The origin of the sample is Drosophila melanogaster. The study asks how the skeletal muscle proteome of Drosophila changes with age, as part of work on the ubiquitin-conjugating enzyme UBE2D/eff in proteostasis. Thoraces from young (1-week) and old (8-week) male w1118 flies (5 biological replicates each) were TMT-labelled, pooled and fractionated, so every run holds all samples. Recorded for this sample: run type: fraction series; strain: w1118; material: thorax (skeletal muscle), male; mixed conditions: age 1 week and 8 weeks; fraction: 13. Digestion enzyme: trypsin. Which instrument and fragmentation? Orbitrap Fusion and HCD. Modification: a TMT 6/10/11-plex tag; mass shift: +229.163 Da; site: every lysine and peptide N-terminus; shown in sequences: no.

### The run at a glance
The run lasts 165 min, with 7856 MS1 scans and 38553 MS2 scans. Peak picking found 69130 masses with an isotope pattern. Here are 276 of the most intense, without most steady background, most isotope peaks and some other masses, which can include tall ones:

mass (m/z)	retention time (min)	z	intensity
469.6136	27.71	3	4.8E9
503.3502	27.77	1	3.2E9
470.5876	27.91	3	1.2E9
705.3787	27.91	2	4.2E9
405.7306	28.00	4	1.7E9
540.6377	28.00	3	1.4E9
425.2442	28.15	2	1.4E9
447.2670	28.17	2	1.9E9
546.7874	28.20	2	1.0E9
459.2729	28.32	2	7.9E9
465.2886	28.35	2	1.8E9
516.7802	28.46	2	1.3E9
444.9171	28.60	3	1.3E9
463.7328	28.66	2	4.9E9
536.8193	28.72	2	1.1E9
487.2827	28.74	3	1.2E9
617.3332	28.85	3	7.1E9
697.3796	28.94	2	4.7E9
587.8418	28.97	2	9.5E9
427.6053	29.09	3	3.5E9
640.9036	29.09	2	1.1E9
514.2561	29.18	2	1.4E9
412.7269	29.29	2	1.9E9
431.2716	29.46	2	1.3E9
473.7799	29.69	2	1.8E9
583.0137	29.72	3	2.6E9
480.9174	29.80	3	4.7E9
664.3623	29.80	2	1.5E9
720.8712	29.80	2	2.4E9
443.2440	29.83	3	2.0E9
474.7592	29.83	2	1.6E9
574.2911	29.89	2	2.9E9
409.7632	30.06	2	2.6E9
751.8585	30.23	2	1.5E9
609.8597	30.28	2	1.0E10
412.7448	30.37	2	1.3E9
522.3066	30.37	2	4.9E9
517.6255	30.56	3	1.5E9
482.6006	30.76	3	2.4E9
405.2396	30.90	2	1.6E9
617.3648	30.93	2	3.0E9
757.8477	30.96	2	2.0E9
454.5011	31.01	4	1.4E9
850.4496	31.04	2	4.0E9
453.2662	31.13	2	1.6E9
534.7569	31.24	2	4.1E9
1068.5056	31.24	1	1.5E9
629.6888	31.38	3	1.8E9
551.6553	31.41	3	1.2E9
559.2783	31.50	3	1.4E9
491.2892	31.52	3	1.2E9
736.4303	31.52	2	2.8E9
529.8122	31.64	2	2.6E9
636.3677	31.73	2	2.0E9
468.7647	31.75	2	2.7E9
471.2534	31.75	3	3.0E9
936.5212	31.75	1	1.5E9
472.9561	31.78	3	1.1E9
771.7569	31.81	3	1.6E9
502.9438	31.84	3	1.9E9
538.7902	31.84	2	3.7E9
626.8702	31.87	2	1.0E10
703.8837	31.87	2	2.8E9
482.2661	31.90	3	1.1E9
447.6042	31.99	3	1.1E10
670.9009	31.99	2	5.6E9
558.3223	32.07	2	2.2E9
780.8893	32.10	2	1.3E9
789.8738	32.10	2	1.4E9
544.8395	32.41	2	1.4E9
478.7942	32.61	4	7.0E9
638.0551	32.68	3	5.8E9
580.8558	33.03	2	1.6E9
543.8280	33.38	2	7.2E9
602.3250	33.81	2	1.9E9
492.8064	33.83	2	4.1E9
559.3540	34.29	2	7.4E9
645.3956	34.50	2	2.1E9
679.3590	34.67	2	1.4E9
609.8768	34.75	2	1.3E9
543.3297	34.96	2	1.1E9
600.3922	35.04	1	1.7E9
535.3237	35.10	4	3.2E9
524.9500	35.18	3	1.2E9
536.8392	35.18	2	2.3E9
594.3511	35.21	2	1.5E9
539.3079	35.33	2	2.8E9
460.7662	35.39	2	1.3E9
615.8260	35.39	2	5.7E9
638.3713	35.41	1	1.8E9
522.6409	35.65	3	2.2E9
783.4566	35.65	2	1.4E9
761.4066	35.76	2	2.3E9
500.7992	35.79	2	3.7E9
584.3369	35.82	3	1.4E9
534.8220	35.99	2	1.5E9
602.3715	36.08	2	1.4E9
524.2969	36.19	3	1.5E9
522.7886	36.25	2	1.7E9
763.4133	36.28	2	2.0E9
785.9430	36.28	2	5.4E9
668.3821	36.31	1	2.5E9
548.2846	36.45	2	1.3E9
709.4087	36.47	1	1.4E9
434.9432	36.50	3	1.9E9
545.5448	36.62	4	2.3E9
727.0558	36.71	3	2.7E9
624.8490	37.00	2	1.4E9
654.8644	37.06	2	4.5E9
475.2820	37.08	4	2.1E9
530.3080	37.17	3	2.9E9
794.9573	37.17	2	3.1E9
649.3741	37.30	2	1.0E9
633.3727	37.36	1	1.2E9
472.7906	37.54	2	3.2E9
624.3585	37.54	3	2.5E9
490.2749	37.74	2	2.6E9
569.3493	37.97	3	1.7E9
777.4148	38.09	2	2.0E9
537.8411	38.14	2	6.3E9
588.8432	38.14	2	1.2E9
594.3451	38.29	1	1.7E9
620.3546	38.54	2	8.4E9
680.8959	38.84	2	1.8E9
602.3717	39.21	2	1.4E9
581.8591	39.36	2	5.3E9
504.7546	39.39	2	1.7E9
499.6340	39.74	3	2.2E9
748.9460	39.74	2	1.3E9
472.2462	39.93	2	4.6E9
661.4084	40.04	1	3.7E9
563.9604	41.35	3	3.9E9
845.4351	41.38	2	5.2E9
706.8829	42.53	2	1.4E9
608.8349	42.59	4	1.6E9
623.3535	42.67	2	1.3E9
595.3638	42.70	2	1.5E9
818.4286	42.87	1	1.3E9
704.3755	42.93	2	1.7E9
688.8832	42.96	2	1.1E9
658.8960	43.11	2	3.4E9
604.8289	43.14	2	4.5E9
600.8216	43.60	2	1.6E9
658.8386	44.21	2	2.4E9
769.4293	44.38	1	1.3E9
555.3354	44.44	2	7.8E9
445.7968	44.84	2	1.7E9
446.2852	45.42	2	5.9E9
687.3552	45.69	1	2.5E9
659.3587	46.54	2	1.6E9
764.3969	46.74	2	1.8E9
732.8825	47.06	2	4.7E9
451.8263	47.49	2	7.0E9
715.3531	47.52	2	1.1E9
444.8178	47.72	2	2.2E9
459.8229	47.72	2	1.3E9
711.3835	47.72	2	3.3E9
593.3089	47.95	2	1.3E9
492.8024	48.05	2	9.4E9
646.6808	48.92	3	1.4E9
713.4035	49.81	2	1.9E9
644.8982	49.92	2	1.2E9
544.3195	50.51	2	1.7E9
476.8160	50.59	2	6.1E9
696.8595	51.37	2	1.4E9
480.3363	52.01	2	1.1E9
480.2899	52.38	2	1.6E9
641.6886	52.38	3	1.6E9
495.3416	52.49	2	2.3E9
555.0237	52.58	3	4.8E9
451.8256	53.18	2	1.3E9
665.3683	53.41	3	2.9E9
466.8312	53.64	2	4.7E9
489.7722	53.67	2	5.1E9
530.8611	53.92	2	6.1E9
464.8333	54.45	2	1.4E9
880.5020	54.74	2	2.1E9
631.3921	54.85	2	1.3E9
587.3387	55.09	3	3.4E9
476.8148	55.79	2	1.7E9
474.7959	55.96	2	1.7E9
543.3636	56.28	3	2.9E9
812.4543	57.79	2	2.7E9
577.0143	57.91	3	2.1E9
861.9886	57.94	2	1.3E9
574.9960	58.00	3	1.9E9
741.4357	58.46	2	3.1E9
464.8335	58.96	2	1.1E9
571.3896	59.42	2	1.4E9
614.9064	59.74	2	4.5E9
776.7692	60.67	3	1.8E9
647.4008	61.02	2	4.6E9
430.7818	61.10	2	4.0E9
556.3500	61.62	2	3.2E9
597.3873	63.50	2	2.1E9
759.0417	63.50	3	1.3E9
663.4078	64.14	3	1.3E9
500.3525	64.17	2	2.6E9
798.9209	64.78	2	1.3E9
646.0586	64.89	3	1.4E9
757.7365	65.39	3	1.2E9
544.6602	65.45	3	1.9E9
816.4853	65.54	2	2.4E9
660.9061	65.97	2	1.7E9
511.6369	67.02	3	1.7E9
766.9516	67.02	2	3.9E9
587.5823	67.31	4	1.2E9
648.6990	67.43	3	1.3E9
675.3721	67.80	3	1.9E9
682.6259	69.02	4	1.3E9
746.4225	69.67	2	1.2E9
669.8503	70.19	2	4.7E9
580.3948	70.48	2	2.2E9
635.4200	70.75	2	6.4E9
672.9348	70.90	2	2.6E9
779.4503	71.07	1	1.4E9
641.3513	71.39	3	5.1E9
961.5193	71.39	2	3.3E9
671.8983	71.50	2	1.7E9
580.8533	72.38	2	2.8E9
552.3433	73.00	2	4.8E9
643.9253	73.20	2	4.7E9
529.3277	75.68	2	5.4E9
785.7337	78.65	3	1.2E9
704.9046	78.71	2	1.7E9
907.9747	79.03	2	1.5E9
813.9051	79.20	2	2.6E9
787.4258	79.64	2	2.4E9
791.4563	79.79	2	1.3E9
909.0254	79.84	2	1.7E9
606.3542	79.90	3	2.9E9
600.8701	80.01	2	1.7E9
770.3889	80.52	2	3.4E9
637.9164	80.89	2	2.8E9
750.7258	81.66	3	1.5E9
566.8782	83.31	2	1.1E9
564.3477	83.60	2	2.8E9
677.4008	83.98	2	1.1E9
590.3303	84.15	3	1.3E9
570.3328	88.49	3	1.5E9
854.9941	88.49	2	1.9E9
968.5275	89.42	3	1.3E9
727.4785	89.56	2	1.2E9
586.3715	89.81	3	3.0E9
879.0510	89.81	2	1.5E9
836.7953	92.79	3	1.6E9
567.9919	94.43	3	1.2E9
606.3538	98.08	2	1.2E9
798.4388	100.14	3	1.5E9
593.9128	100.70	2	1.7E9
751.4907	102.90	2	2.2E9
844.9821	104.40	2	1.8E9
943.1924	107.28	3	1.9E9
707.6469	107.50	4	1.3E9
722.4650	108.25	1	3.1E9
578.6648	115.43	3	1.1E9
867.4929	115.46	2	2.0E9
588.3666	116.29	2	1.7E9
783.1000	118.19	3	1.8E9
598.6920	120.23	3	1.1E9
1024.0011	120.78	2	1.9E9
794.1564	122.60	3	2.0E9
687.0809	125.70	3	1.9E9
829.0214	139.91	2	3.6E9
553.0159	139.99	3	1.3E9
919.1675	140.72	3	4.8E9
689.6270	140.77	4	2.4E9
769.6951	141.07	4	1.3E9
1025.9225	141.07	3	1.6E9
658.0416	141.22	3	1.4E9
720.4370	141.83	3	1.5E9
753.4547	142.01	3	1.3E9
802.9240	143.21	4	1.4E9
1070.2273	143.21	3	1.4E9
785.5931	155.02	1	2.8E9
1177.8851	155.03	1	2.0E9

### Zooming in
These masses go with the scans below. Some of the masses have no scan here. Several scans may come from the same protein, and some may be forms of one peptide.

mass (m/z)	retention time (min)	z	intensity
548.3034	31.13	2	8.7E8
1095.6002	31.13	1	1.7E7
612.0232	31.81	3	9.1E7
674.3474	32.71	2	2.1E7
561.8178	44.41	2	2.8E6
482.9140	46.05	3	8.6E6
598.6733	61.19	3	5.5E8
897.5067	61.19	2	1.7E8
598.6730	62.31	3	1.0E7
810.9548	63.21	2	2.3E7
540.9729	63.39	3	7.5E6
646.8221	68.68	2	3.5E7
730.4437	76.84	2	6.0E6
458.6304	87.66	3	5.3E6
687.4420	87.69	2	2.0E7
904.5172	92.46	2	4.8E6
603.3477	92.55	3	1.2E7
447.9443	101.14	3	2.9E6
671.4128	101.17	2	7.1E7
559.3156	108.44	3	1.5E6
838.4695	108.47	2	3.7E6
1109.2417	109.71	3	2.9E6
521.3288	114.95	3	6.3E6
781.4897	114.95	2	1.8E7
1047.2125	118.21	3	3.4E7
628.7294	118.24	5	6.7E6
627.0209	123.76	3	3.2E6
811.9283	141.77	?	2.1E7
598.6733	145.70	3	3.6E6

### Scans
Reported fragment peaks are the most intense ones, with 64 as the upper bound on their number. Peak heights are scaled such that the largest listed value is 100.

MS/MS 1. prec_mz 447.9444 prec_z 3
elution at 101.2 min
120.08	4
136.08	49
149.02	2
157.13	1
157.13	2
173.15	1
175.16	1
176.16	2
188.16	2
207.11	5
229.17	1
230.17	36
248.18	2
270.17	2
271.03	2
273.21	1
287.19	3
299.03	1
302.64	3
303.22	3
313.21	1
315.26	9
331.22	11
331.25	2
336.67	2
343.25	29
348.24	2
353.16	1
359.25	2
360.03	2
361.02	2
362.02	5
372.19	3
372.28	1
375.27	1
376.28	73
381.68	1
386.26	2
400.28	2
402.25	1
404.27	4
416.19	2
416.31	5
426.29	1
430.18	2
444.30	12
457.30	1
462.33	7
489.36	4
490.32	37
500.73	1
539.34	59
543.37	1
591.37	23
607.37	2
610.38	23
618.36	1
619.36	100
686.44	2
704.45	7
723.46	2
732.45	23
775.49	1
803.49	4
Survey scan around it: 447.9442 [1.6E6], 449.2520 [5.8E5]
Top hit: LFELAYK
Reliability: 99%
From: Heat shock 70 kDa protein cognate 5 (Hsc70-5, P29845)
Marked peaks:
- 120.08: imm F
- 136.08: imm Y
- 230.17: intact tag
- 270.17: y2++
- 315.26: a1
- 343.25: b1
- 359.25: y1-NH3
- 376.28: y1
- 462.33: a2
- 490.32: b2
- 539.34: y2
- 591.37: a3
- 610.38: y3
- 619.36: b3
- 704.45: a4
- 723.46: y4
- 732.45: b4
- 775.49: a5
- 803.49: b5

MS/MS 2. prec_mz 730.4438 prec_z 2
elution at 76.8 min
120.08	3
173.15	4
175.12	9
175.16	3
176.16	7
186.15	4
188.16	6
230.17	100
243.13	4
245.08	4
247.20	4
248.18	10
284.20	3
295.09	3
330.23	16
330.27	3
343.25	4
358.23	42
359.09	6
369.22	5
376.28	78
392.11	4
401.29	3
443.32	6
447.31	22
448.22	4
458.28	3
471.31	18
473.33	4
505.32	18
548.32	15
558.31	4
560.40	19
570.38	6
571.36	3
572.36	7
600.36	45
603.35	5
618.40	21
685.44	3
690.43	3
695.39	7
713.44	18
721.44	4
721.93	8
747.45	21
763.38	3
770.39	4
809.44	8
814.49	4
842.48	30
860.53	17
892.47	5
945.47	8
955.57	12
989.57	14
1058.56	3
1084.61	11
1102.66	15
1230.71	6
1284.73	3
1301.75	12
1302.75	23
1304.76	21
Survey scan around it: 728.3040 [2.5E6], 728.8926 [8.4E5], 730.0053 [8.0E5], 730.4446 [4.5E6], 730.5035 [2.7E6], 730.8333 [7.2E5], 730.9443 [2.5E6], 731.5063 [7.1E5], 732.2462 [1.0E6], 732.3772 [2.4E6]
Top hit: QLEIELEK
Reliability: 99%
From: Dysbindin protein homolog (Dysb, Q9VVT5)
Marked peaks:
- 230.17: intact tag
- 243.13: int. LE
- 330.23: a1
- 358.23: b1
- 376.28: y1
- 443.32: a2
- 471.31: b2
- 505.32: y2
- 572.36: a3
- 600.36: b3
- 618.40: y3
- 685.44: a4
- 713.44: b4
- 721.44: p-H2O++
- 721.93: p-NH3++
- 747.45: y4
- 814.49: a5
- 842.48: b5
- 860.53: y5
- 955.57: b6
- 989.57: y6
- 1084.61: b7
- 1102.66: y7

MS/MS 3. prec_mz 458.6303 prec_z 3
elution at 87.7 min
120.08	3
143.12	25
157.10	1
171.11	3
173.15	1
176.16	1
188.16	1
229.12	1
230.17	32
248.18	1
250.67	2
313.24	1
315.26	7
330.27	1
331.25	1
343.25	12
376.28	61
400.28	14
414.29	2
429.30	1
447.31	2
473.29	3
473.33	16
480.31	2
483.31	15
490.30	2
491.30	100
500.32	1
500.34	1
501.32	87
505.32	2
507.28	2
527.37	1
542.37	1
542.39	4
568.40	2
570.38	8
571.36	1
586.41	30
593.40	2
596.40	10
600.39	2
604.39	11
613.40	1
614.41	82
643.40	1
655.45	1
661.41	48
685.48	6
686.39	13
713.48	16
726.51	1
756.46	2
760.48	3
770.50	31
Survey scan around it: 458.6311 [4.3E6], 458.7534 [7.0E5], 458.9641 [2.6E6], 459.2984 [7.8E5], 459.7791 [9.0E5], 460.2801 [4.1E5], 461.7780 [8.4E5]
Top hit: IGTLVGIDK
Reliability: 99%
From: NADH dehydrogenase [ubiquinone] 1 alpha subcomplex subunit 12 (ND-B17.2, Q9VQD7)
Marked peaks:
- 143.12: int. GI-CO
- 157.10: int. VG
- 171.11: int. GI
- 229.12: int. ID
- 230.17: intact tag
- 315.26: a1
- 343.25: b1
- 376.28: y1
- 400.28: b2
- 473.29: y2-H2O
- 473.33: a3
- 483.31: b3-H2O
- 491.30: y2
- 501.32: b3
- 586.41: a4
- 596.40: b4-H2O
- 604.39: y3
- 614.41: b4
- 643.40: y4-H2O
- 661.41: y4
- 685.48: a5
- 713.48: b5
- 760.48: y5
- 770.50: b6

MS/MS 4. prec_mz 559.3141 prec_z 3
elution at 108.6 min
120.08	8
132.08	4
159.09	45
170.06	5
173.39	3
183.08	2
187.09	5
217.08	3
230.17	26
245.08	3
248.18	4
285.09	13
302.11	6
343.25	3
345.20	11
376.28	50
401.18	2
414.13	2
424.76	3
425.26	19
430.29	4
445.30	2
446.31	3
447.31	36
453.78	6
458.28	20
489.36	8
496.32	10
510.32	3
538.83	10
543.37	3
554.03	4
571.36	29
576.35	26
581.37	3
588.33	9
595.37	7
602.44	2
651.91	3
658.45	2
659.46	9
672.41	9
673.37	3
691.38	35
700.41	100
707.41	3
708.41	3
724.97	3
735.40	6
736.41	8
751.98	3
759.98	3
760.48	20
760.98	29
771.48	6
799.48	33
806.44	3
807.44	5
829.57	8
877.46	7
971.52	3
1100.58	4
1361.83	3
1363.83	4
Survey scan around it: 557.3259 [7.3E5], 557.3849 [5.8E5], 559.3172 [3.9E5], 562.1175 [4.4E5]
Top hit: DLLEVWDEAK
Reliability: 99%
From: Miniature (m, Q9VYU8)
Marked peaks:
- 159.09: imm W
- 217.08: int. DE-CO
- 230.17: intact tag
- 245.08: int. DE
- 302.11: int. WD
- 345.20: b1
- 376.28: y1
- 401.18: int. VWD
- 430.29: a2
- 447.31: y2
- 458.28: b2
- 543.37: a3
- 571.36: b3
- 576.35: y3
- 672.41: a4
- 673.37: y4-H2O
- 691.38: y4
- 700.41: b4
- 771.48: a5
- 799.48: b5
- 877.46: y5
- 1100.58: b7

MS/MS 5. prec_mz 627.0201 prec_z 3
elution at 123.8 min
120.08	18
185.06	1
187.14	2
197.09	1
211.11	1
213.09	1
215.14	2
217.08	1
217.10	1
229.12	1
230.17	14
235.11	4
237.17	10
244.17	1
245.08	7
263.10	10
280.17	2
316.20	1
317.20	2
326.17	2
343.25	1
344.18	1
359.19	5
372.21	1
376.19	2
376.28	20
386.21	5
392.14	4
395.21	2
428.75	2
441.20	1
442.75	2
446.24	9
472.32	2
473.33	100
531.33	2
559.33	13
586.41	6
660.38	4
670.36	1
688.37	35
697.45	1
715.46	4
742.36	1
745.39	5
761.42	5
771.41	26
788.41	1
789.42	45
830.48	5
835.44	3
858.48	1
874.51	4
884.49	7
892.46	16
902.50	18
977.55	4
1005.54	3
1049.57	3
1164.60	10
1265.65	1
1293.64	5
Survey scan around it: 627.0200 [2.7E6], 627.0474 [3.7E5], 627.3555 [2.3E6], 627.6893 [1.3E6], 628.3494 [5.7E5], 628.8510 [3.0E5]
Top hit: SELETIFDELPK
Reliability: 99%
From: Uncharacterized protein, isoform B (EP(2)2054, A1Z9K0)
Marked peaks:
- 120.08: imm F
- 187.14: int. TI-CO
- 215.14: int. TI
- 217.08: int. DE-CO
- 230.17: intact tag
- 235.11: int. FD-CO
- 237.17: y2++
- 245.08: int. DE
- 263.10: int. FD
- 317.20: b1
- 326.17: int. LET-H2O
- 344.18: int. LET
- 376.19: int. IFD
- 376.28: y1
- 392.14: int. FDE
- 446.24: b2
- 473.33: y2
- 531.33: a3
- 559.33: b3
- 586.41: y3
- 660.38: a4
- 670.36: b4-H2O
- 688.37: b4
- 697.45: y4-H2O
- 715.46: y4
- 761.42: a5
- 771.41: b5-H2O
- 789.42: b5
- 830.48: y5
- 874.51: a6
- 884.49: b6-H2O
- 902.50: b6
- 977.55: y6
- 1049.57: b7
- 1164.60: b8
- 1265.65: a9
- 1293.64: b9

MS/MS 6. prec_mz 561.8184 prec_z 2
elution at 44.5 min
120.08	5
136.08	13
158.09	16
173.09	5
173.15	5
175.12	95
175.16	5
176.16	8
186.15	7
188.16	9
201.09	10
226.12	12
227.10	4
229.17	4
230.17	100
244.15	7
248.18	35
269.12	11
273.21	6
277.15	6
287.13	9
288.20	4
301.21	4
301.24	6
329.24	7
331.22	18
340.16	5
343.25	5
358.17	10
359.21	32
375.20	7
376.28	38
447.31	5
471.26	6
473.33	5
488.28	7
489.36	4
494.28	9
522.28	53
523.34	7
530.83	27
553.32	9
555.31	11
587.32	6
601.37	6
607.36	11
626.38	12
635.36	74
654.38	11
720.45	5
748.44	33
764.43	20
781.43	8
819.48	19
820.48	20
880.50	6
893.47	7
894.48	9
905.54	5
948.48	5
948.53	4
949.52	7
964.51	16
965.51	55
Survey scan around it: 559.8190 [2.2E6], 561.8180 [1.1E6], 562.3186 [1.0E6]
Top hit: EYLIAER
Reliability: 90%
From: Mediator of RNA polymerase II transcription subunit 25 (MED25, Q9VDR1)
Marked peaks:
- 136.08: imm Y
- 158.09: y1-NH3
- 173.09: int. AE-CO
- 175.12: y1
- 201.09: int. AE
- 230.17: intact tag
- 277.15: int. YL
- 287.13: y2-NH3
- 331.22: a1
- 358.17: y3-NH3
- 359.21: b1
- 375.20: y3
- 471.26: y4-NH3
- 488.28: y4
- 494.28: a2
- 522.28: b2
- 601.37: y5
- 607.36: a3
- 635.36: b3
- 720.45: a4
- 748.44: b4
- 764.43: y6
- 819.48: b5
- 820.48: b5 iso1
- 948.53: b6

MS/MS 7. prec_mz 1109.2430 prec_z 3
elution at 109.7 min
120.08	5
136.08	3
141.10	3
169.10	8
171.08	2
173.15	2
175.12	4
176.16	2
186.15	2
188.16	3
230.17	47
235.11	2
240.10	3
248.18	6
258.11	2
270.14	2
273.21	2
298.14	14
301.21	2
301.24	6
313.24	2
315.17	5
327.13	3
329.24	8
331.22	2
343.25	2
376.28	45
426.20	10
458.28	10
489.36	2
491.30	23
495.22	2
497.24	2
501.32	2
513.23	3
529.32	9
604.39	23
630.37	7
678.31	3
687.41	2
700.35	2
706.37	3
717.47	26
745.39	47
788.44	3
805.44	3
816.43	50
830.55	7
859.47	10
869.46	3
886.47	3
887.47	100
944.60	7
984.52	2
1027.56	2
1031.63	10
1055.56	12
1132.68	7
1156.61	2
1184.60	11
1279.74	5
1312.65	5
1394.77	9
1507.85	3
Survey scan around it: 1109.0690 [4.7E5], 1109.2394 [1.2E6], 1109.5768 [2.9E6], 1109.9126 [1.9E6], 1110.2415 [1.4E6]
Top hit: VEATDAAPAEQSSSGSTIDFTSNILLDK
Reliability: 99%
From: Insulator binding factor 2 (Ibf2, Q9VHG6)
Marked peaks:
- 120.08: imm F
- 141.10: int. AP-CO
- 169.10: int. AP
- 230.17: intact tag
- 240.10: int. EQ-H2O
- 258.11: int. EQ
- 298.14: int. PAE
- 301.24: a1
- 315.17: int. SNI
- 329.24: b1
- 376.28: y1
- 426.20: int. PAEQ
- 458.28: b2
- 491.30: y2
- 501.32: a3
- 513.23: int. PAEQS
- 529.32: b3
- 604.39: y3
- 630.37: b4
- 717.47: y4
- 745.39: b5
- 788.44: a6
- 816.43: b6
- 830.55: y5
- 859.47: a7
- 869.46: b7-H2O
- 887.47: b7
- 944.60: y6
- 984.52: b8
- 1027.56: a9
- 1031.63: y7
- 1055.56: b9
- 1132.68: y8
- 1156.61: a10
- 1184.60: b10
- 1279.74: y9
- 1312.65: b11
- 1394.77: y10
- 1507.85: y11

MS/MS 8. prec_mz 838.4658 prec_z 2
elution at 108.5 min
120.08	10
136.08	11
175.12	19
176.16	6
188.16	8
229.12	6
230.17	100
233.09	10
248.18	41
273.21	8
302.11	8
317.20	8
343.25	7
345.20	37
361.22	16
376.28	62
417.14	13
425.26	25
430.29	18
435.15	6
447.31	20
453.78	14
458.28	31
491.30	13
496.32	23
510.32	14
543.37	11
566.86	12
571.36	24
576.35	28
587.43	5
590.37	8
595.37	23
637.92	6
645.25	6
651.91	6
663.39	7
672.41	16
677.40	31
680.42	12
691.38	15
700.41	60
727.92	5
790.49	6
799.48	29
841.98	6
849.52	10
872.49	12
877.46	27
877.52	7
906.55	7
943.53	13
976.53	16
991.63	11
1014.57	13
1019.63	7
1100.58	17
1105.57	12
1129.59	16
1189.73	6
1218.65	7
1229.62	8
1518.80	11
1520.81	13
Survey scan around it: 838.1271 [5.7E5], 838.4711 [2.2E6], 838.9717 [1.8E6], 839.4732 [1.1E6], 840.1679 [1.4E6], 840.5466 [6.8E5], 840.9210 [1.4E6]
Same neutral mass as scan 4, in a different charge state and at about the same time. Shared peaks include scan 4's b4, b5, b7, y1, y2, y3, y4 and y5.
Top hit: DLLEVWDEAK
Reliability: 99%
From: Miniature (m, Q9VYU8)
Marked peaks:
- 229.12: int. EV
- 230.17: intact tag
- 302.11: int. WD
- 317.20: a1
- 345.20: b1
- 376.28: y1
- 430.29: a2
- 447.31: y2
- 458.28: b2
- 543.37: a3
- 571.36: b3
- 576.35: y3
- 672.41: a4
- 691.38: y4
- 700.41: b4
- 799.48: b5
- 877.46: y5
- 976.53: y6
- 1100.58: b7
- 1105.57: y7
- 1218.65: y8
- 1229.62: b8

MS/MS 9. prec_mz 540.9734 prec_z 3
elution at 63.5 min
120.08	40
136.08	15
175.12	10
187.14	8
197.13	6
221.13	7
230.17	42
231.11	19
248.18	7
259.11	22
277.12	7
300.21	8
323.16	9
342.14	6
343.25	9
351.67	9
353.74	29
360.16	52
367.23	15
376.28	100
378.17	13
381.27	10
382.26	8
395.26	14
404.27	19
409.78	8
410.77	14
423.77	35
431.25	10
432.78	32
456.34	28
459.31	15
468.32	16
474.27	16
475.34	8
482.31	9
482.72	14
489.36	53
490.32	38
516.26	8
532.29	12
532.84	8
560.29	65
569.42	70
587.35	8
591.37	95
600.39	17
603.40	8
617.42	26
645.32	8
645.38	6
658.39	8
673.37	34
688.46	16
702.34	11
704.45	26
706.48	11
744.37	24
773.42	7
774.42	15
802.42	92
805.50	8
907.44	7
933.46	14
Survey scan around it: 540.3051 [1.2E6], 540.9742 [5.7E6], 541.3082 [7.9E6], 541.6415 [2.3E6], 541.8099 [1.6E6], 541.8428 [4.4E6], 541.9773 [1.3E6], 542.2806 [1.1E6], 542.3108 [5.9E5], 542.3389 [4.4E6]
Top hit: SNELEMAQLK
Reliability: 99%
From: RE72291p (GM130, Q8IGK8)
Marked peaks:
- 230.17: intact tag
- 376.28: y1
- 431.25: b2
- 489.36: y2
- 532.29: a3
- 560.29: b3
- 600.39: y3-NH3
- 617.42: y3
- 645.38: a4
- 673.37: b4
- 688.46: y4
- 774.42: a5
- 802.42: b5
- 933.46: b6

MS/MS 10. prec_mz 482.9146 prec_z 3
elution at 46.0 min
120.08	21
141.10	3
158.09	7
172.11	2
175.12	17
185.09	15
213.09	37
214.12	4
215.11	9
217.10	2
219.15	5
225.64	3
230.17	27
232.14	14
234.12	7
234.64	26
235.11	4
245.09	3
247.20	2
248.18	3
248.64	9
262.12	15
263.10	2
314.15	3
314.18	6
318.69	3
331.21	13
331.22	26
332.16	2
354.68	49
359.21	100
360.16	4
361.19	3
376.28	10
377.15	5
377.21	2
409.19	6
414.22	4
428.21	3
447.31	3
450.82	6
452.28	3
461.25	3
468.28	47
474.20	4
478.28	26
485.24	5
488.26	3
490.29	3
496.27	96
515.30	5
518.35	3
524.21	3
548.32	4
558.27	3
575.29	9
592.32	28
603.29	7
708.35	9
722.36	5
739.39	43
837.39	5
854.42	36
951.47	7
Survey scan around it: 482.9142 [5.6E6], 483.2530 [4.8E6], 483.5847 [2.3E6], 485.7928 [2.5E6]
Top hit: EHPDFNFVGR
Reliability: 99%
From: Protein held out wings (how, O01367)
Marked peaks:
- 120.08: imm F
- 158.09: y1-NH3
- 175.12: y1
- 185.09: int. PD-CO
- 213.09: int. PD
- 215.11: y2-NH3
- 230.17: intact tag
- 232.14: y2
- 234.12: int. FN-CO
- 235.11: int. DF-CO
- 248.64: b2++
- 262.12: int. FN
- 263.10: int. DF
- 314.18: y3-NH3
- 331.21: y3
- 331.22: a1
- 354.68: b4++
- 359.21: b1
- 360.16: int. PDF
- 361.19: int. NFV
- 377.15: int. DFN
- 409.19: int. FNF
- 428.21: b5++
- 461.25: y4-NH3
- 468.28: a2
- 474.20: int. PDFN
- 478.28: y4
- 485.24: b6++
- 496.27: b2
- 524.21: int. DFNF
- 575.29: y5-NH3
- 592.32: y5
- 708.35: b4
- 722.36: y6-NH3
- 739.39: y6
- 837.39: y7-NH3
- 854.42: y7
- 951.47: y8

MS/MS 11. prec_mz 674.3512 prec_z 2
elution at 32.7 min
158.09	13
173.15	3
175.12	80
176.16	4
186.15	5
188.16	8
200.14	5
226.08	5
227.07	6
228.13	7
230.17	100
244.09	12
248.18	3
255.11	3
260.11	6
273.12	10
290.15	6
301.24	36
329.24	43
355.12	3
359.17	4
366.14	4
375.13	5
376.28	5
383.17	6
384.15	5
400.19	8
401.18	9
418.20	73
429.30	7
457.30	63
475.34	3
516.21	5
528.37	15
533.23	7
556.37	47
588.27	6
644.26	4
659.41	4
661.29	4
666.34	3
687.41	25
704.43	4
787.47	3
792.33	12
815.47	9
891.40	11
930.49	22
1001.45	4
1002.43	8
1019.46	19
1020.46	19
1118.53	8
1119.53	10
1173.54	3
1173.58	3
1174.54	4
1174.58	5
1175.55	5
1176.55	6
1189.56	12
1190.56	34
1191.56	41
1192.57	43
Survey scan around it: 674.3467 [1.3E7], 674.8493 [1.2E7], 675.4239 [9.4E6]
Top hit: VQVMQDQDR
Reliability: 99%
From: EG:EG0003.2 protein (Fbgn0014870;psi protein) (Psi, O96828)
Marked peaks:
- 158.09: y1-NH3
- 175.12: y1
- 200.14: int. QV-CO
- 228.13: int. QV
- 230.17: intact tag
- 244.09: int. QD
- 260.11: int. MQ
- 273.12: y2-NH3
- 290.15: y2
- 301.24: a1
- 329.24: b1
- 359.17: int. QVM
- 375.13: int. MQD
- 400.19: y3-H2O
- 401.18: y3-NH3
- 418.20: y3
- 429.30: a2
- 457.30: b2
- 516.21: y4-NH3
- 528.37: a3
- 533.23: y4
- 556.37: b3
- 644.26: y5-NH3
- 659.41: a4
- 661.29: y5
- 687.41: b4
- 787.47: a5
- 792.33: y6
- 815.47: b5
- 891.40: y7
- 930.49: b6
- 1001.45: y8-H2O
- 1002.43: y8-NH3
- 1019.46: y8
- 1020.46: y8 iso1
- 1173.58: b8
- 1174.58: b8 iso1

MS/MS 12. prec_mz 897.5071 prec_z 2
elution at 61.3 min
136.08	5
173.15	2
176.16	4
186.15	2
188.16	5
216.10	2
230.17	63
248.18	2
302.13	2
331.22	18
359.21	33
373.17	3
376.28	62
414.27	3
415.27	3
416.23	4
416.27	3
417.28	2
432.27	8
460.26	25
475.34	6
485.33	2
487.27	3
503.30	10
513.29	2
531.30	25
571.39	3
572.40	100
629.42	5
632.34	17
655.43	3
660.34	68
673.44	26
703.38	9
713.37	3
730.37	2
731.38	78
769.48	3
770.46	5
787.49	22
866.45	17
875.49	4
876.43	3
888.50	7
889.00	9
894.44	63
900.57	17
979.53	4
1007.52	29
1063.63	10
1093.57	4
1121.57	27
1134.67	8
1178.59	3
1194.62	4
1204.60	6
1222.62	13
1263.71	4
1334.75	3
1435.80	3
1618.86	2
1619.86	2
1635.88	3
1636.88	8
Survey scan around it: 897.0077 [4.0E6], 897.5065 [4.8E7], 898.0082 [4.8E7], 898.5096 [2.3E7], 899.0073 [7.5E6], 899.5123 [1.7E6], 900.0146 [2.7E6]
Top hit: ETAEAYLNTPVK
Reliability: 99%
From: Heat shock 70 kDa protein cognate 5 (Hsc70-5, P29845)
Marked peaks:
- 136.08: imm Y
- 216.10: int. NT
- 230.17: intact tag
- 302.13: int. TAE
- 331.22: a1
- 359.21: b1
- 373.17: int. TAEA
- 376.28: y1
- 432.27: a2
- 460.26: b2
- 475.34: y2
- 503.30: a3
- 513.29: b3-H2O
- 531.30: b3
- 572.40: y3
- 632.34: a4
- 655.43: y4-H2O
- 660.34: b4
- 673.44: y4
- 703.38: a5
- 713.37: b5-H2O
- 731.38: b5
- 769.48: y5-H2O
- 770.46: y5-NH3
- 787.49: y5
- 866.45: a6
- 876.43: b6-H2O
- 888.50: p-H2O++
- 889.00: p-NH3++
- 894.44: b6
- 900.57: y6
- 979.53: a7
- 1007.52: b7
- 1063.63: y7
- 1093.57: a8
- 1121.57: b8
- 1134.67: y8
- 1194.62: a9
- 1204.60: b9-H2O
- 1222.62: b9
- 1263.71: y9
- 1334.75: y10
- 1435.80: y11

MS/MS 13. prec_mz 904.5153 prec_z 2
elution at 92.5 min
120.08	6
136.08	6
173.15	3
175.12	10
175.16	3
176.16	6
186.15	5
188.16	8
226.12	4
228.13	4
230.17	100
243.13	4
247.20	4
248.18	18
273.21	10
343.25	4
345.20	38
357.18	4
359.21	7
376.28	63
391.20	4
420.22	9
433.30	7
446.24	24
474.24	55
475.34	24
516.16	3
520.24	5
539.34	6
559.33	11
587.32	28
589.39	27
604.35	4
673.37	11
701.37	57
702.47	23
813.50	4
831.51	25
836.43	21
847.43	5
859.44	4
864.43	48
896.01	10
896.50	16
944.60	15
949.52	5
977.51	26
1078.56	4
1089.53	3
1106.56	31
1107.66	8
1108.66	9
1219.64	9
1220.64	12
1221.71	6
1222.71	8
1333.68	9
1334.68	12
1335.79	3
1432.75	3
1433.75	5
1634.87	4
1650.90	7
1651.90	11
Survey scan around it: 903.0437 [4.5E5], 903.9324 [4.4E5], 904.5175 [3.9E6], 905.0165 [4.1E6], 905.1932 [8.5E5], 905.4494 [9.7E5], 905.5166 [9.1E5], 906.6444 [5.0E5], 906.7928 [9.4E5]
Top hit: DELNYIELNVK
Reliability: 99%
From: Major facilitator superfamily transporter 17, isoform F (MFS17, Q494G7)
Marked peaks:
- 136.08: imm Y
- 228.13: int. LN
- 230.17: intact tag
- 243.13: int. EL
- 345.20: b1
- 357.18: int. ELN
- 376.28: y1
- 391.20: int. LNY
- 446.24: a2
- 474.24: b2
- 475.34: y2
- 520.24: int. ELNY
- 559.33: a3
- 587.32: b3
- 589.39: y3
- 673.37: a4
- 701.37: b4
- 702.47: y4
- 813.50: y5-H2O
- 831.51: y5
- 836.43: a5
- 864.43: b5
- 896.01: p-NH3++
- 896.50: p-NH3++ iso1
- 944.60: y6
- 949.52: a6
- 977.51: b6
- 1078.56: a7
- 1089.53: b7-NH3
- 1106.56: b7
- 1107.66: y7
- 1108.66: y7 iso1
- 1219.64: b8
- 1220.64: b8 iso1
- 1221.71: y8
- 1222.71: y8 iso1
- 1333.68: b9
- 1334.68: b9 iso1
- 1432.75: b10
- 1433.75: b10 iso1

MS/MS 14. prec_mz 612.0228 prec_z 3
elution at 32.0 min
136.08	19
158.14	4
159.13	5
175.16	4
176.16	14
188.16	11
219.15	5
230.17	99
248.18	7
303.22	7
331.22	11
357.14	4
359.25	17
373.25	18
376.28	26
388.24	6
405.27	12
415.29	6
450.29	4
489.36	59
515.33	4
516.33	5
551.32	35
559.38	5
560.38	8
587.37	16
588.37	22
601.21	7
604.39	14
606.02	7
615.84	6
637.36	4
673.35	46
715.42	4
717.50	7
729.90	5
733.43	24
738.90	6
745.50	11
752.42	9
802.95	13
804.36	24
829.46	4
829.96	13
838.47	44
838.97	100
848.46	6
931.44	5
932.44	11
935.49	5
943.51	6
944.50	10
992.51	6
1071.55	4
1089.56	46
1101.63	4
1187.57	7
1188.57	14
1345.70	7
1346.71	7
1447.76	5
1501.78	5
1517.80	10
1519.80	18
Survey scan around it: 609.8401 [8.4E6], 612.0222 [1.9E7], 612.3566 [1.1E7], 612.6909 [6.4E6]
Top hit: TGKPGSDEDLK
Reliability: 99%
From: Glutathione S-transferase D2 (GstD2, Q9VG98)
Marked peaks:
- 230.17: intact tag
- 303.22: a1
- 331.22: b1
- 357.14: int. PGSD
- 373.25: b3++
- 376.28: y1
- 388.24: b2
- 415.29: int. GK
- 450.29: b5++
- 489.36: y2
- 551.32: b7++
- 601.21: int. PGSDED
- 604.39: y3
- 606.02: p-H2O+++
- 615.84: b8++
- 673.35: b9++
- 715.42: y4-H2O
- 717.50: a3
- 729.90: b10++
- 733.43: y4
- 745.50: b3
- 752.42: y10++
- 848.46: y5
- 935.49: y6
- 992.51: y7
- 1071.55: y8-H2O
- 1089.56: y8
- 1101.63: b7
- 1345.70: b9
- 1346.71: b9 iso1

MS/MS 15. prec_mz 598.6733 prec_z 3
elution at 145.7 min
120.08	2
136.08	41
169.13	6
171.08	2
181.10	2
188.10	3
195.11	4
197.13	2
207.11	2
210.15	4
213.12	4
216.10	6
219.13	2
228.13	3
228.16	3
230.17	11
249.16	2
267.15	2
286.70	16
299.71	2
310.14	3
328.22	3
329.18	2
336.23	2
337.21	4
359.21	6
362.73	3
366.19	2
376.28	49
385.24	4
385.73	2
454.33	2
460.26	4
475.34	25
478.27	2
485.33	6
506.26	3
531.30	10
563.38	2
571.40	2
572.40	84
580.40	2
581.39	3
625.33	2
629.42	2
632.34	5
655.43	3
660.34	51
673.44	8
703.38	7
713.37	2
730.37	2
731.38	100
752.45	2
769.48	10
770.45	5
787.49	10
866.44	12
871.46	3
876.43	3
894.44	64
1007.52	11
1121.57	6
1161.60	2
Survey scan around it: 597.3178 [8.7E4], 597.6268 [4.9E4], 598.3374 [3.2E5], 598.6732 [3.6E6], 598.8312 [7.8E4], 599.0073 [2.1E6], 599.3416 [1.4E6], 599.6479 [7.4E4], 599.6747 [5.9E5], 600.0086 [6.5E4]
The same neutral mass as scan 12, at another charge, but 84 min later. The peaks in common include that scan's b6, b7, b8, y1, y2, y3, y4 and y5.
Top hit: ETAEAYLNTPVK
Reliability: 99%
From: Heat shock 70 kDa protein cognate 5 (Hsc70-5, P29845)
Marked peaks:
- 136.08: imm Y
- 169.13: int. PV-CO
- 188.10: int. NT-CO
- 197.13: int. PV
- 216.10: int. NT
- 228.13: int. LN
- 230.17: intact tag
- 286.70: y3++
- 328.22: y4-H2O++
- 329.18: int. LNT
- 359.21: b1
- 376.28: y1
- 385.24: y5-H2O++
- 385.73: y5-NH3++
- 460.26: b2
- 475.34: y2
- 531.30: b3
- 572.40: y3
- 632.34: a4
- 655.43: y4-H2O
- 660.34: b4
- 673.44: y4
- 703.38: a5
- 713.37: b5-H2O
- 731.38: b5
- 769.48: y5-H2O
- 770.45: y5-NH3
- 787.49: y5
- 866.44: a6
- 876.43: b6-H2O
- 894.44: b6
- 1007.52: b7
- 1121.57: b8

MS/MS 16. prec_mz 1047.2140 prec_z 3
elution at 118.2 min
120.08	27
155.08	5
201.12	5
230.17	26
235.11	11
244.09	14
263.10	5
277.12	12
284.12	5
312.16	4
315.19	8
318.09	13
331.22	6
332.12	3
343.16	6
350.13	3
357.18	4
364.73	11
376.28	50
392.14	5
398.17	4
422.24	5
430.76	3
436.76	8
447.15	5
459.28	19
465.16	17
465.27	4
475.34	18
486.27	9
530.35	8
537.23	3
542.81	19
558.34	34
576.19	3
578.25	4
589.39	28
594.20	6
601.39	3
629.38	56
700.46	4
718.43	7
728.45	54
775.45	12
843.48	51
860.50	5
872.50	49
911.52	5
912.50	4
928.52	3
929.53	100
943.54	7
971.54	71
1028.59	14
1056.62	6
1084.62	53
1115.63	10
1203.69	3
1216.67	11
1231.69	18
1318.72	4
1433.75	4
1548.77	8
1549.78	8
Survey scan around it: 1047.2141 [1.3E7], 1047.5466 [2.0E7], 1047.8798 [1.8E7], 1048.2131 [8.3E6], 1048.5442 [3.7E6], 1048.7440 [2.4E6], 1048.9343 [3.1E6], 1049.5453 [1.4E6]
Top hit: TQVAVDQLFSDDFEVTSVGPGENVK
Reliability: 99%
From: Elongation factor 1 alpha-like factor (eRF3, P91944)
Marked peaks:
- 120.08: imm F
- 155.08: int. GP
- 201.12: int. VT
- 230.17: intact tag
- 235.11: int. FS
- 244.09: int. DQ
- 263.10: int. DF
- 277.12: int. FE
- 284.12: int. PGE
- 318.09: int. SDD
- 331.22: b1
- 332.12: int. FSD-H2O
- 343.16: int. VDQ
- 350.13: int. FSD
- 357.18: int. DQL
- 376.28: y1
- 392.14: int. DFE
- 398.17: int. PGEN
- 436.76: y6++
- 459.28: b2
- 465.16: int. FSDD
- 465.27: y7++
- 475.34: y2
- 530.35: a3
- 558.34: b3
- 589.39: y3
- 601.39: a4
- 629.38: b4
- 700.46: a5
- 718.43: y4
- 728.45: b5
- 775.45: y5
- 843.48: b6
- 872.50: y6
- 911.52: y7-H2O
- 912.50: y7-NH3
- 929.53: y7
- 943.54: a7
- 971.54: b7
- 1028.59: y8
- 1056.62: a8
- 1084.62: b8
- 1115.63: y9
- 1203.69: a9
- 1216.67: y10
- 1231.69: b9
- 1318.72: b10
- 1433.75: b11
- 1548.77: b12
- 1549.78: b12 iso1

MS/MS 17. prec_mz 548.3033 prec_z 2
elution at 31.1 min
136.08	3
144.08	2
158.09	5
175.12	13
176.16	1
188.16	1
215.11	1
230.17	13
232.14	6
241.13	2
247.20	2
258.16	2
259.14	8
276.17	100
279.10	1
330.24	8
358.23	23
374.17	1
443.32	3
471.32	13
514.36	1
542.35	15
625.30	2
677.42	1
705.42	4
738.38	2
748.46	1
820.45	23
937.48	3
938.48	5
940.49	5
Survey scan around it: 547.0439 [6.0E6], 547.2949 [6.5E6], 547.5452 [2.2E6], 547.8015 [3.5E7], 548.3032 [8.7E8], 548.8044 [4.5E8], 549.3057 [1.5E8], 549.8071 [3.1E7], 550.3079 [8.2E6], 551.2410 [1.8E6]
Top hit: QIAYDTR
Reliability: 99%
From: RE28319p (FipoQ, Q8IGU5)
Marked peaks:
- 136.08: imm Y
- 158.09: y1-NH3
- 175.12: y1
- 230.17: intact tag
- 258.16: y2-H2O
- 259.14: y2-NH3
- 276.17: y2
- 279.10: int. YD
- 330.24: a1
- 358.23: b1
- 374.17: y3-NH3
- 443.32: a2
- 471.32: b2
- 514.36: a3
- 542.35: b3
- 625.30: y5
- 677.42: a4
- 705.42: b4
- 738.38: y6
- 820.45: b5

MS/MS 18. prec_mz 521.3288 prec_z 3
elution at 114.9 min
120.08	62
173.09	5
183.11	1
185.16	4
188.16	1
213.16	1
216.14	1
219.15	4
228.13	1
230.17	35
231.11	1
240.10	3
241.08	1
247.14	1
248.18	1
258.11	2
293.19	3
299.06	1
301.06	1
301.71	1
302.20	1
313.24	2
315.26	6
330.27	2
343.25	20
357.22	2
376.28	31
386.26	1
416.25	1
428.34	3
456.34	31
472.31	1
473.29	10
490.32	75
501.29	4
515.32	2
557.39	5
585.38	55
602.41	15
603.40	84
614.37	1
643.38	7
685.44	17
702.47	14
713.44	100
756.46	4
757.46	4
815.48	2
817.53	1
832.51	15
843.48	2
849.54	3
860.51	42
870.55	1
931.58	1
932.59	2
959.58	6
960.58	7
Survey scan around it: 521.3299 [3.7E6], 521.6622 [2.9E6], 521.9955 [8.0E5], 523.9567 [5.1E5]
Top hit: LLEQFVLNK
Reliability: 99%
From: AT02057p (Sgip1, Q6AWD5)
Marked peaks:
- 120.08: imm F
- 185.16: int. VL-CO
- 213.16: int. VL
- 219.15: int. FV-CO
- 228.13: int. LN
- 230.17: intact tag
- 240.10: int. EQ-H2O
- 247.14: int. FV
- 258.11: int. EQ
- 302.20: y3++
- 315.26: a1
- 343.25: b1
- 376.28: y1
- 428.34: a2
- 456.34: b2
- 472.31: y2-H2O
- 473.29: y2-NH3
- 490.32: y2
- 557.39: a3
- 585.38: b3
- 603.40: y3
- 685.44: y4-NH3
- 702.47: y4
- 713.44: b4
- 832.51: y5-NH3
- 843.48: b5-NH3
- 849.54: y5
- 860.51: b5
- 931.58: a6
- 959.58: b6
- 960.58: y6-NH3

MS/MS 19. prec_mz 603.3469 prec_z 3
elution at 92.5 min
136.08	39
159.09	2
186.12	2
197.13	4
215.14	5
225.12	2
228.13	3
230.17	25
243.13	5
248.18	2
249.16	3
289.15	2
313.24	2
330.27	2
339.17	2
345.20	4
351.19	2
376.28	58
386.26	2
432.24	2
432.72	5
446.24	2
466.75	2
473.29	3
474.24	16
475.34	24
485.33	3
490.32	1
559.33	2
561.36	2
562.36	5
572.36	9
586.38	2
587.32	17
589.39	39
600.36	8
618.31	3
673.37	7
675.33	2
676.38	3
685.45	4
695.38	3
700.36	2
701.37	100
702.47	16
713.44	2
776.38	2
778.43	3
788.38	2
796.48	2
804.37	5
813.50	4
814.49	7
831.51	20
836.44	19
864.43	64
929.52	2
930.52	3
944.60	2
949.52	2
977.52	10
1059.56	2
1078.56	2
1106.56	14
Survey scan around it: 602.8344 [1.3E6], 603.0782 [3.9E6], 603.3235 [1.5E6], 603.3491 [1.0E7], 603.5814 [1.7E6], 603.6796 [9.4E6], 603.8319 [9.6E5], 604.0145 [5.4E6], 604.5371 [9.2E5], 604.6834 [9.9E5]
Same neutral mass as scan 13, in a different charge state and at about the same time. The peaks in common include that scan's b6, b7, y1, y2, y3, y4, y5 and y6.
Top hit: DELNYIELNVK
Reliability: 99%
From: Major facilitator superfamily transporter 17, isoform F (MFS17, Q494G7)
Marked peaks:
- 136.08: imm Y
- 215.14: int. EL-CO
- 225.12: int. EL-H2O
- 228.13: int. LN
- 230.17: intact tag
- 243.13: int. EL
- 345.20: b1
- 376.28: y1
- 446.24: a2
- 474.24: b2
- 475.34: y2
- 559.33: a3
- 572.36: y3-NH3
- 587.32: b3
- 589.39: y3
- 673.37: a4
- 685.45: y4-NH3
- 701.37: b4
- 702.47: y4
- 813.50: y5-H2O
- 814.49: y5-NH3
- 831.51: y5
- 836.44: a5
- 864.43: b5
- 944.60: y6
- 949.52: a6
- 977.52: b6
- 1078.56: a7
- 1106.56: b7

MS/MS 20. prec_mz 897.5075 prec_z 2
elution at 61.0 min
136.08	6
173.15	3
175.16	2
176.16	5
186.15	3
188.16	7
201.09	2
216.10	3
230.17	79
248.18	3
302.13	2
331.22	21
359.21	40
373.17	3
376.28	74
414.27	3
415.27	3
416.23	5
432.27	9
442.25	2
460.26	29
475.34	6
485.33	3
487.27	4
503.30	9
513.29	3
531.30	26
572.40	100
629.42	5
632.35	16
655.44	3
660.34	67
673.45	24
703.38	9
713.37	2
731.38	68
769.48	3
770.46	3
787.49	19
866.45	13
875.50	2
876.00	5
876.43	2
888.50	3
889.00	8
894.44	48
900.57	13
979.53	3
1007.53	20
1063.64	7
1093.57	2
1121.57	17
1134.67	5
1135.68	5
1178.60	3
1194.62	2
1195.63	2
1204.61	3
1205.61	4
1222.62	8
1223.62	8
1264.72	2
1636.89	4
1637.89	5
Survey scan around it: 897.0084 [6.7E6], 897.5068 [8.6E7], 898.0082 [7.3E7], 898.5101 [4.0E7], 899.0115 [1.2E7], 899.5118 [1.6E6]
The same precursor as scan 12 and at about the same time. The peaks in common include that scan's y1, y2, y3, y4, y5, y6, y7 and y8.
Top hit: ETAEAYLNTPVK
Reliability: 99%
From: Heat shock 70 kDa protein cognate 5 (Hsc70-5, P29845)
Marked peaks:
- 136.08: imm Y
- 201.09: int. AE
- 216.10: int. NT
- 230.17: intact tag
- 302.13: int. TAE
- 331.22: a1
- 359.21: b1
- 373.17: int. TAEA
- 376.28: y1
- 432.27: a2
- 442.25: b2-H2O
- 460.26: b2
- 475.34: y2
- 503.30: a3
- 513.29: b3-H2O
- 531.30: b3
- 572.40: y3
- 632.35: a4
- 655.44: y4-H2O
- 660.34: b4
- 673.45: y4
- 703.38: a5
- 713.37: b5-H2O
- 731.38: b5
- 769.48: y5-H2O
- 770.46: y5-NH3
- 787.49: y5
- 866.45: a6
- 876.43: b6-H2O
- 888.50: p-H2O++
- 889.00: p-NH3++
- 894.44: b6
- 900.57: y6
- 979.53: a7
- 1007.53: b7
- 1063.64: y7
- 1093.57: a8
- 1121.57: b8
- 1134.67: y8
- 1135.68: y8 iso1
- 1194.62: a9
- 1195.63: a9 iso1
- 1204.61: b9-H2O
- 1205.61: b9-H2O iso1
- 1222.62: b9
- 1223.62: b9 iso1

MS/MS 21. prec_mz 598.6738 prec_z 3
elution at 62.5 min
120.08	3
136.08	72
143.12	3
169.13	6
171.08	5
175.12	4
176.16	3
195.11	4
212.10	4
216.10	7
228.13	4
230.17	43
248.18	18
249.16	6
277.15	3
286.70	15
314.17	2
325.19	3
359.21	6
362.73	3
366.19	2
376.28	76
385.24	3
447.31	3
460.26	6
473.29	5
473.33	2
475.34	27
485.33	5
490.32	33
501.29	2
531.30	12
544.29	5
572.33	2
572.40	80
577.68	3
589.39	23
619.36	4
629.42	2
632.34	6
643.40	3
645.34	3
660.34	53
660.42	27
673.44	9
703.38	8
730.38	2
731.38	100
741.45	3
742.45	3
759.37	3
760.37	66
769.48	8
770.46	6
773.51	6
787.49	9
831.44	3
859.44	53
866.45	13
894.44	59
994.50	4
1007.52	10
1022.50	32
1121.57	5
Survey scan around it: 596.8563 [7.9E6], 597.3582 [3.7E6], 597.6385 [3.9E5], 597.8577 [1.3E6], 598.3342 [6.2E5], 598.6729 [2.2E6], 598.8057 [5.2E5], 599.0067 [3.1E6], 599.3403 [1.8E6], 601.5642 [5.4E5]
Same neutral mass as scan 12, at another charge. Recurring here: scan 12's b6, b7, b8, y1, y2, y3, y4 and y5.
Top hit: ETAEAYLNTPVK
Reliability: 99%
From: Heat shock 70 kDa protein cognate 5 (Hsc70-5, P29845)
Marked peaks:
- 136.08: imm Y
- 216.10: int. NT
- 228.13: int. LN
- 230.17: intact tag
- 249.16: int. YL-CO
- 277.15: int. YL
- 286.70: y3++
- 359.21: b1
- 376.28: y1
- 385.24: y5-H2O++
- 460.26: b2
- 475.34: y2
- 531.30: b3
- 572.40: y3
- 632.34: a4
- 660.34: b4
- 673.44: y4
- 703.38: a5
- 731.38: b5
- 769.48: y5-H2O
- 770.46: y5-NH3
- 787.49: y5
- 866.45: a6
- 894.44: b6
- 1007.52: b7
- 1121.57: b8

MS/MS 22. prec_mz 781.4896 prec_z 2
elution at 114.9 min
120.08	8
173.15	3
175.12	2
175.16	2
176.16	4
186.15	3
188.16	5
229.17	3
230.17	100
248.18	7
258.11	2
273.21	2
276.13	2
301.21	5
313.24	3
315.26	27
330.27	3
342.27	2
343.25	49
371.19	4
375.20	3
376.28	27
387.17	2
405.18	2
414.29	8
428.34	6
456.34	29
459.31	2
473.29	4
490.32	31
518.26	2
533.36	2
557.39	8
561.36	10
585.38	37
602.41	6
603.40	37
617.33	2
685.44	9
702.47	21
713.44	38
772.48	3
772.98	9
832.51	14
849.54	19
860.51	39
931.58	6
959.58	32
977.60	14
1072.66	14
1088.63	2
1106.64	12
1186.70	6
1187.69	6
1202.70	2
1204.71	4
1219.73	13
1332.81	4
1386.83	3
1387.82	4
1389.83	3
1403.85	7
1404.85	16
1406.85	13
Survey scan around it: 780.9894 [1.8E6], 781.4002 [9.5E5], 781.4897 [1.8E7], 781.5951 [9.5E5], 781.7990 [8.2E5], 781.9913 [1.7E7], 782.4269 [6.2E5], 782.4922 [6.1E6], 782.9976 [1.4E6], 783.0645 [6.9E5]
Same neutral mass as scan 18, at another charge and at about the same time. Recurring here: that scan's b4, b5, b6, y1, y2, y3, y4 and y5.
Top hit: LLEQFVLNK
Reliability: 99%
From: AT02057p (Sgip1, Q6AWD5)
Marked peaks:
- 120.08: imm F
- 230.17: intact tag
- 258.11: int. EQ
- 276.13: int. QF
- 315.26: a1
- 343.25: b1
- 371.19: int. LEQ
- 375.20: int. QFV
- 376.28: y1
- 387.17: int. EQF-H2O
- 405.18: int. EQF
- 428.34: a2
- 456.34: b2
- 473.29: y2-NH3
- 490.32: y2
- 518.26: int. LEQF
- 557.39: a3
- 585.38: b3
- 603.40: y3
- 685.44: y4-NH3
- 702.47: y4
- 713.44: b4
- 772.48: p-H2O++
- 772.98: p-NH3++
- 832.51: y5-NH3
- 849.54: y5
- 860.51: b5
- 931.58: a6
- 959.58: b6
- 977.60: y6
- 1072.66: b7
- 1088.63: y7-H2O
- 1106.64: y7
- 1186.70: b8
- 1202.70: y8-NH3
- 1219.73: y8

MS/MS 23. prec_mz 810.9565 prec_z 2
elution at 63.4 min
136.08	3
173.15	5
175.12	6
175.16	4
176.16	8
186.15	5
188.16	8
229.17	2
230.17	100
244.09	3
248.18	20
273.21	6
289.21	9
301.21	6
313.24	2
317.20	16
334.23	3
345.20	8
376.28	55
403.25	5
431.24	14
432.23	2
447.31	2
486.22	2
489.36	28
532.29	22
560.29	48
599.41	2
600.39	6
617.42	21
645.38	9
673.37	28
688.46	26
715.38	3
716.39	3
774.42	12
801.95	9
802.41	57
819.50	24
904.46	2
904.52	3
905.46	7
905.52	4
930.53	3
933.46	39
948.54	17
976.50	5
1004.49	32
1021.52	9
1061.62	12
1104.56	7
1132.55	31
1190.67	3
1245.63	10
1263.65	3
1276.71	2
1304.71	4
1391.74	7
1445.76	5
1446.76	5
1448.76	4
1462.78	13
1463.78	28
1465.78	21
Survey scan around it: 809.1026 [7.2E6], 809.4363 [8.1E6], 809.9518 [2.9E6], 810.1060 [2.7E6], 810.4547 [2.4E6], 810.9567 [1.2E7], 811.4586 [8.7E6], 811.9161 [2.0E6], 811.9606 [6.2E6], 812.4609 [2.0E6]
The same neutral mass as scan 9, in a different charge state and at about the same time. The peaks in common include that scan's b3, b4, b5, b6, y1, y2, y3 and y4.
Top hit: SNELEMAQLK
Reliability: 99%
From: RE72291p (GM130, Q8IGK8)
Marked peaks:
- 230.17: intact tag
- 244.09: int. NE
- 289.21: a1
- 317.20: b1
- 376.28: y1
- 403.25: a2
- 431.24: b2
- 486.22: int. NELE
- 489.36: y2
- 532.29: a3
- 560.29: b3
- 599.41: y3-H2O
- 600.39: y3-NH3
- 617.42: y3
- 645.38: a4
- 673.37: b4
- 688.46: y4
- 774.42: a5
- 801.95: p-H2O++
- 802.41: b5
- 819.50: y5
- 905.46: a6
- 930.53: y6-H2O
- 933.46: b6
- 948.54: y6
- 976.50: a7
- 1004.49: b7
- 1061.62: y7
- 1104.56: a8
- 1132.55: b8
- 1190.67: y8
- 1245.63: b9
- 1304.71: y9

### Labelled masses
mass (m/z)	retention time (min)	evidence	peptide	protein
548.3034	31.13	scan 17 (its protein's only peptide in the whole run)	QIAYDTR	FipoQ (rests on one peptide)
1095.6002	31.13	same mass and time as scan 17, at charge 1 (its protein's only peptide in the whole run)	QIAYDTR	FipoQ (rests on one peptide)
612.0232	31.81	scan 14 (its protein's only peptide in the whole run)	TGKPGSDEDLK	GstD2 (rests on one peptide)
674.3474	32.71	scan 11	VQVMQDQDR	Psi
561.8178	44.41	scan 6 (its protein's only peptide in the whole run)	EYLIAER	MED25 (rests on one peptide)
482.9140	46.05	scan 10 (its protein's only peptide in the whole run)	EHPDFNFVGR	how (rests on one peptide)
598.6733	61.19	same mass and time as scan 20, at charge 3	ETAEAYLNTPVK	Hsc70-5
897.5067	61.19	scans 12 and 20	ETAEAYLNTPVK	Hsc70-5
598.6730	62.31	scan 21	ETAEAYLNTPVK	Hsc70-5
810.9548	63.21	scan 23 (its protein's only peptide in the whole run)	SNELEMAQLK	GM130 (rests on one peptide)
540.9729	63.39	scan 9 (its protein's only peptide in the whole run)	SNELEMAQLK	GM130 (rests on one peptide)
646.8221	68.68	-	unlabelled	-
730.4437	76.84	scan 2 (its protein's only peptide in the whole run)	QLEIELEK	Dysb (rests on one peptide)
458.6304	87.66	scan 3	IGTLVGIDK	ND-B17.2
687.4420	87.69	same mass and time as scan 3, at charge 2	IGTLVGIDK	ND-B17.2
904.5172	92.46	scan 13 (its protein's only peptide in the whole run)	DELNYIELNVK	MFS17 (rests on one peptide)
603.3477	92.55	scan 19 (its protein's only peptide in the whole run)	DELNYIELNVK	MFS17 (rests on one peptide)
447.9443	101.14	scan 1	LFELAYK	Hsc70-5
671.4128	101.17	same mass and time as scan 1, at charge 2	LFELAYK	Hsc70-5
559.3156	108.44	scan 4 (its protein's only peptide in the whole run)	DLLEVWDEAK	m (rests on one peptide)
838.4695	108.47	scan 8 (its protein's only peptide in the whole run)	DLLEVWDEAK	m (rests on one peptide)
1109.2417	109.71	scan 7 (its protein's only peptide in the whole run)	VEATDAAPAEQSSSGSTIDFTSNILLDK	Ibf2 (rests on one peptide)
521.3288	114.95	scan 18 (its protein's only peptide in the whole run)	LLEQFVLNK	Sgip1 (rests on one peptide)
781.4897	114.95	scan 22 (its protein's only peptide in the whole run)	LLEQFVLNK	Sgip1 (rests on one peptide)
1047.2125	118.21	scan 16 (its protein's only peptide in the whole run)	TQVAVDQLFSDDFEVTSVGPGENVK	eRF3 (rests on one peptide)
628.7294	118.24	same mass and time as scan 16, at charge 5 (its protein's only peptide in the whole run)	TQVAVDQLFSDDFEVTSVGPGENVK	eRF3 (rests on one peptide)
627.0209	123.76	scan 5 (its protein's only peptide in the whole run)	SELETIFDELPK	Uncharacterized protein, isoform B (A1Z9K0) (rests on one peptide)
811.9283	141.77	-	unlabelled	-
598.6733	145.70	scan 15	ETAEAYLNTPVK	Hsc70-5

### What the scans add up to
- Scans 1, 12, 15, 20 and 21: 2 peptides of Heat shock 70 kDa protein cognate 5 (Hsc70-5, P29845). These scans cover residues 176-187 and 647-653 of its 686 residues.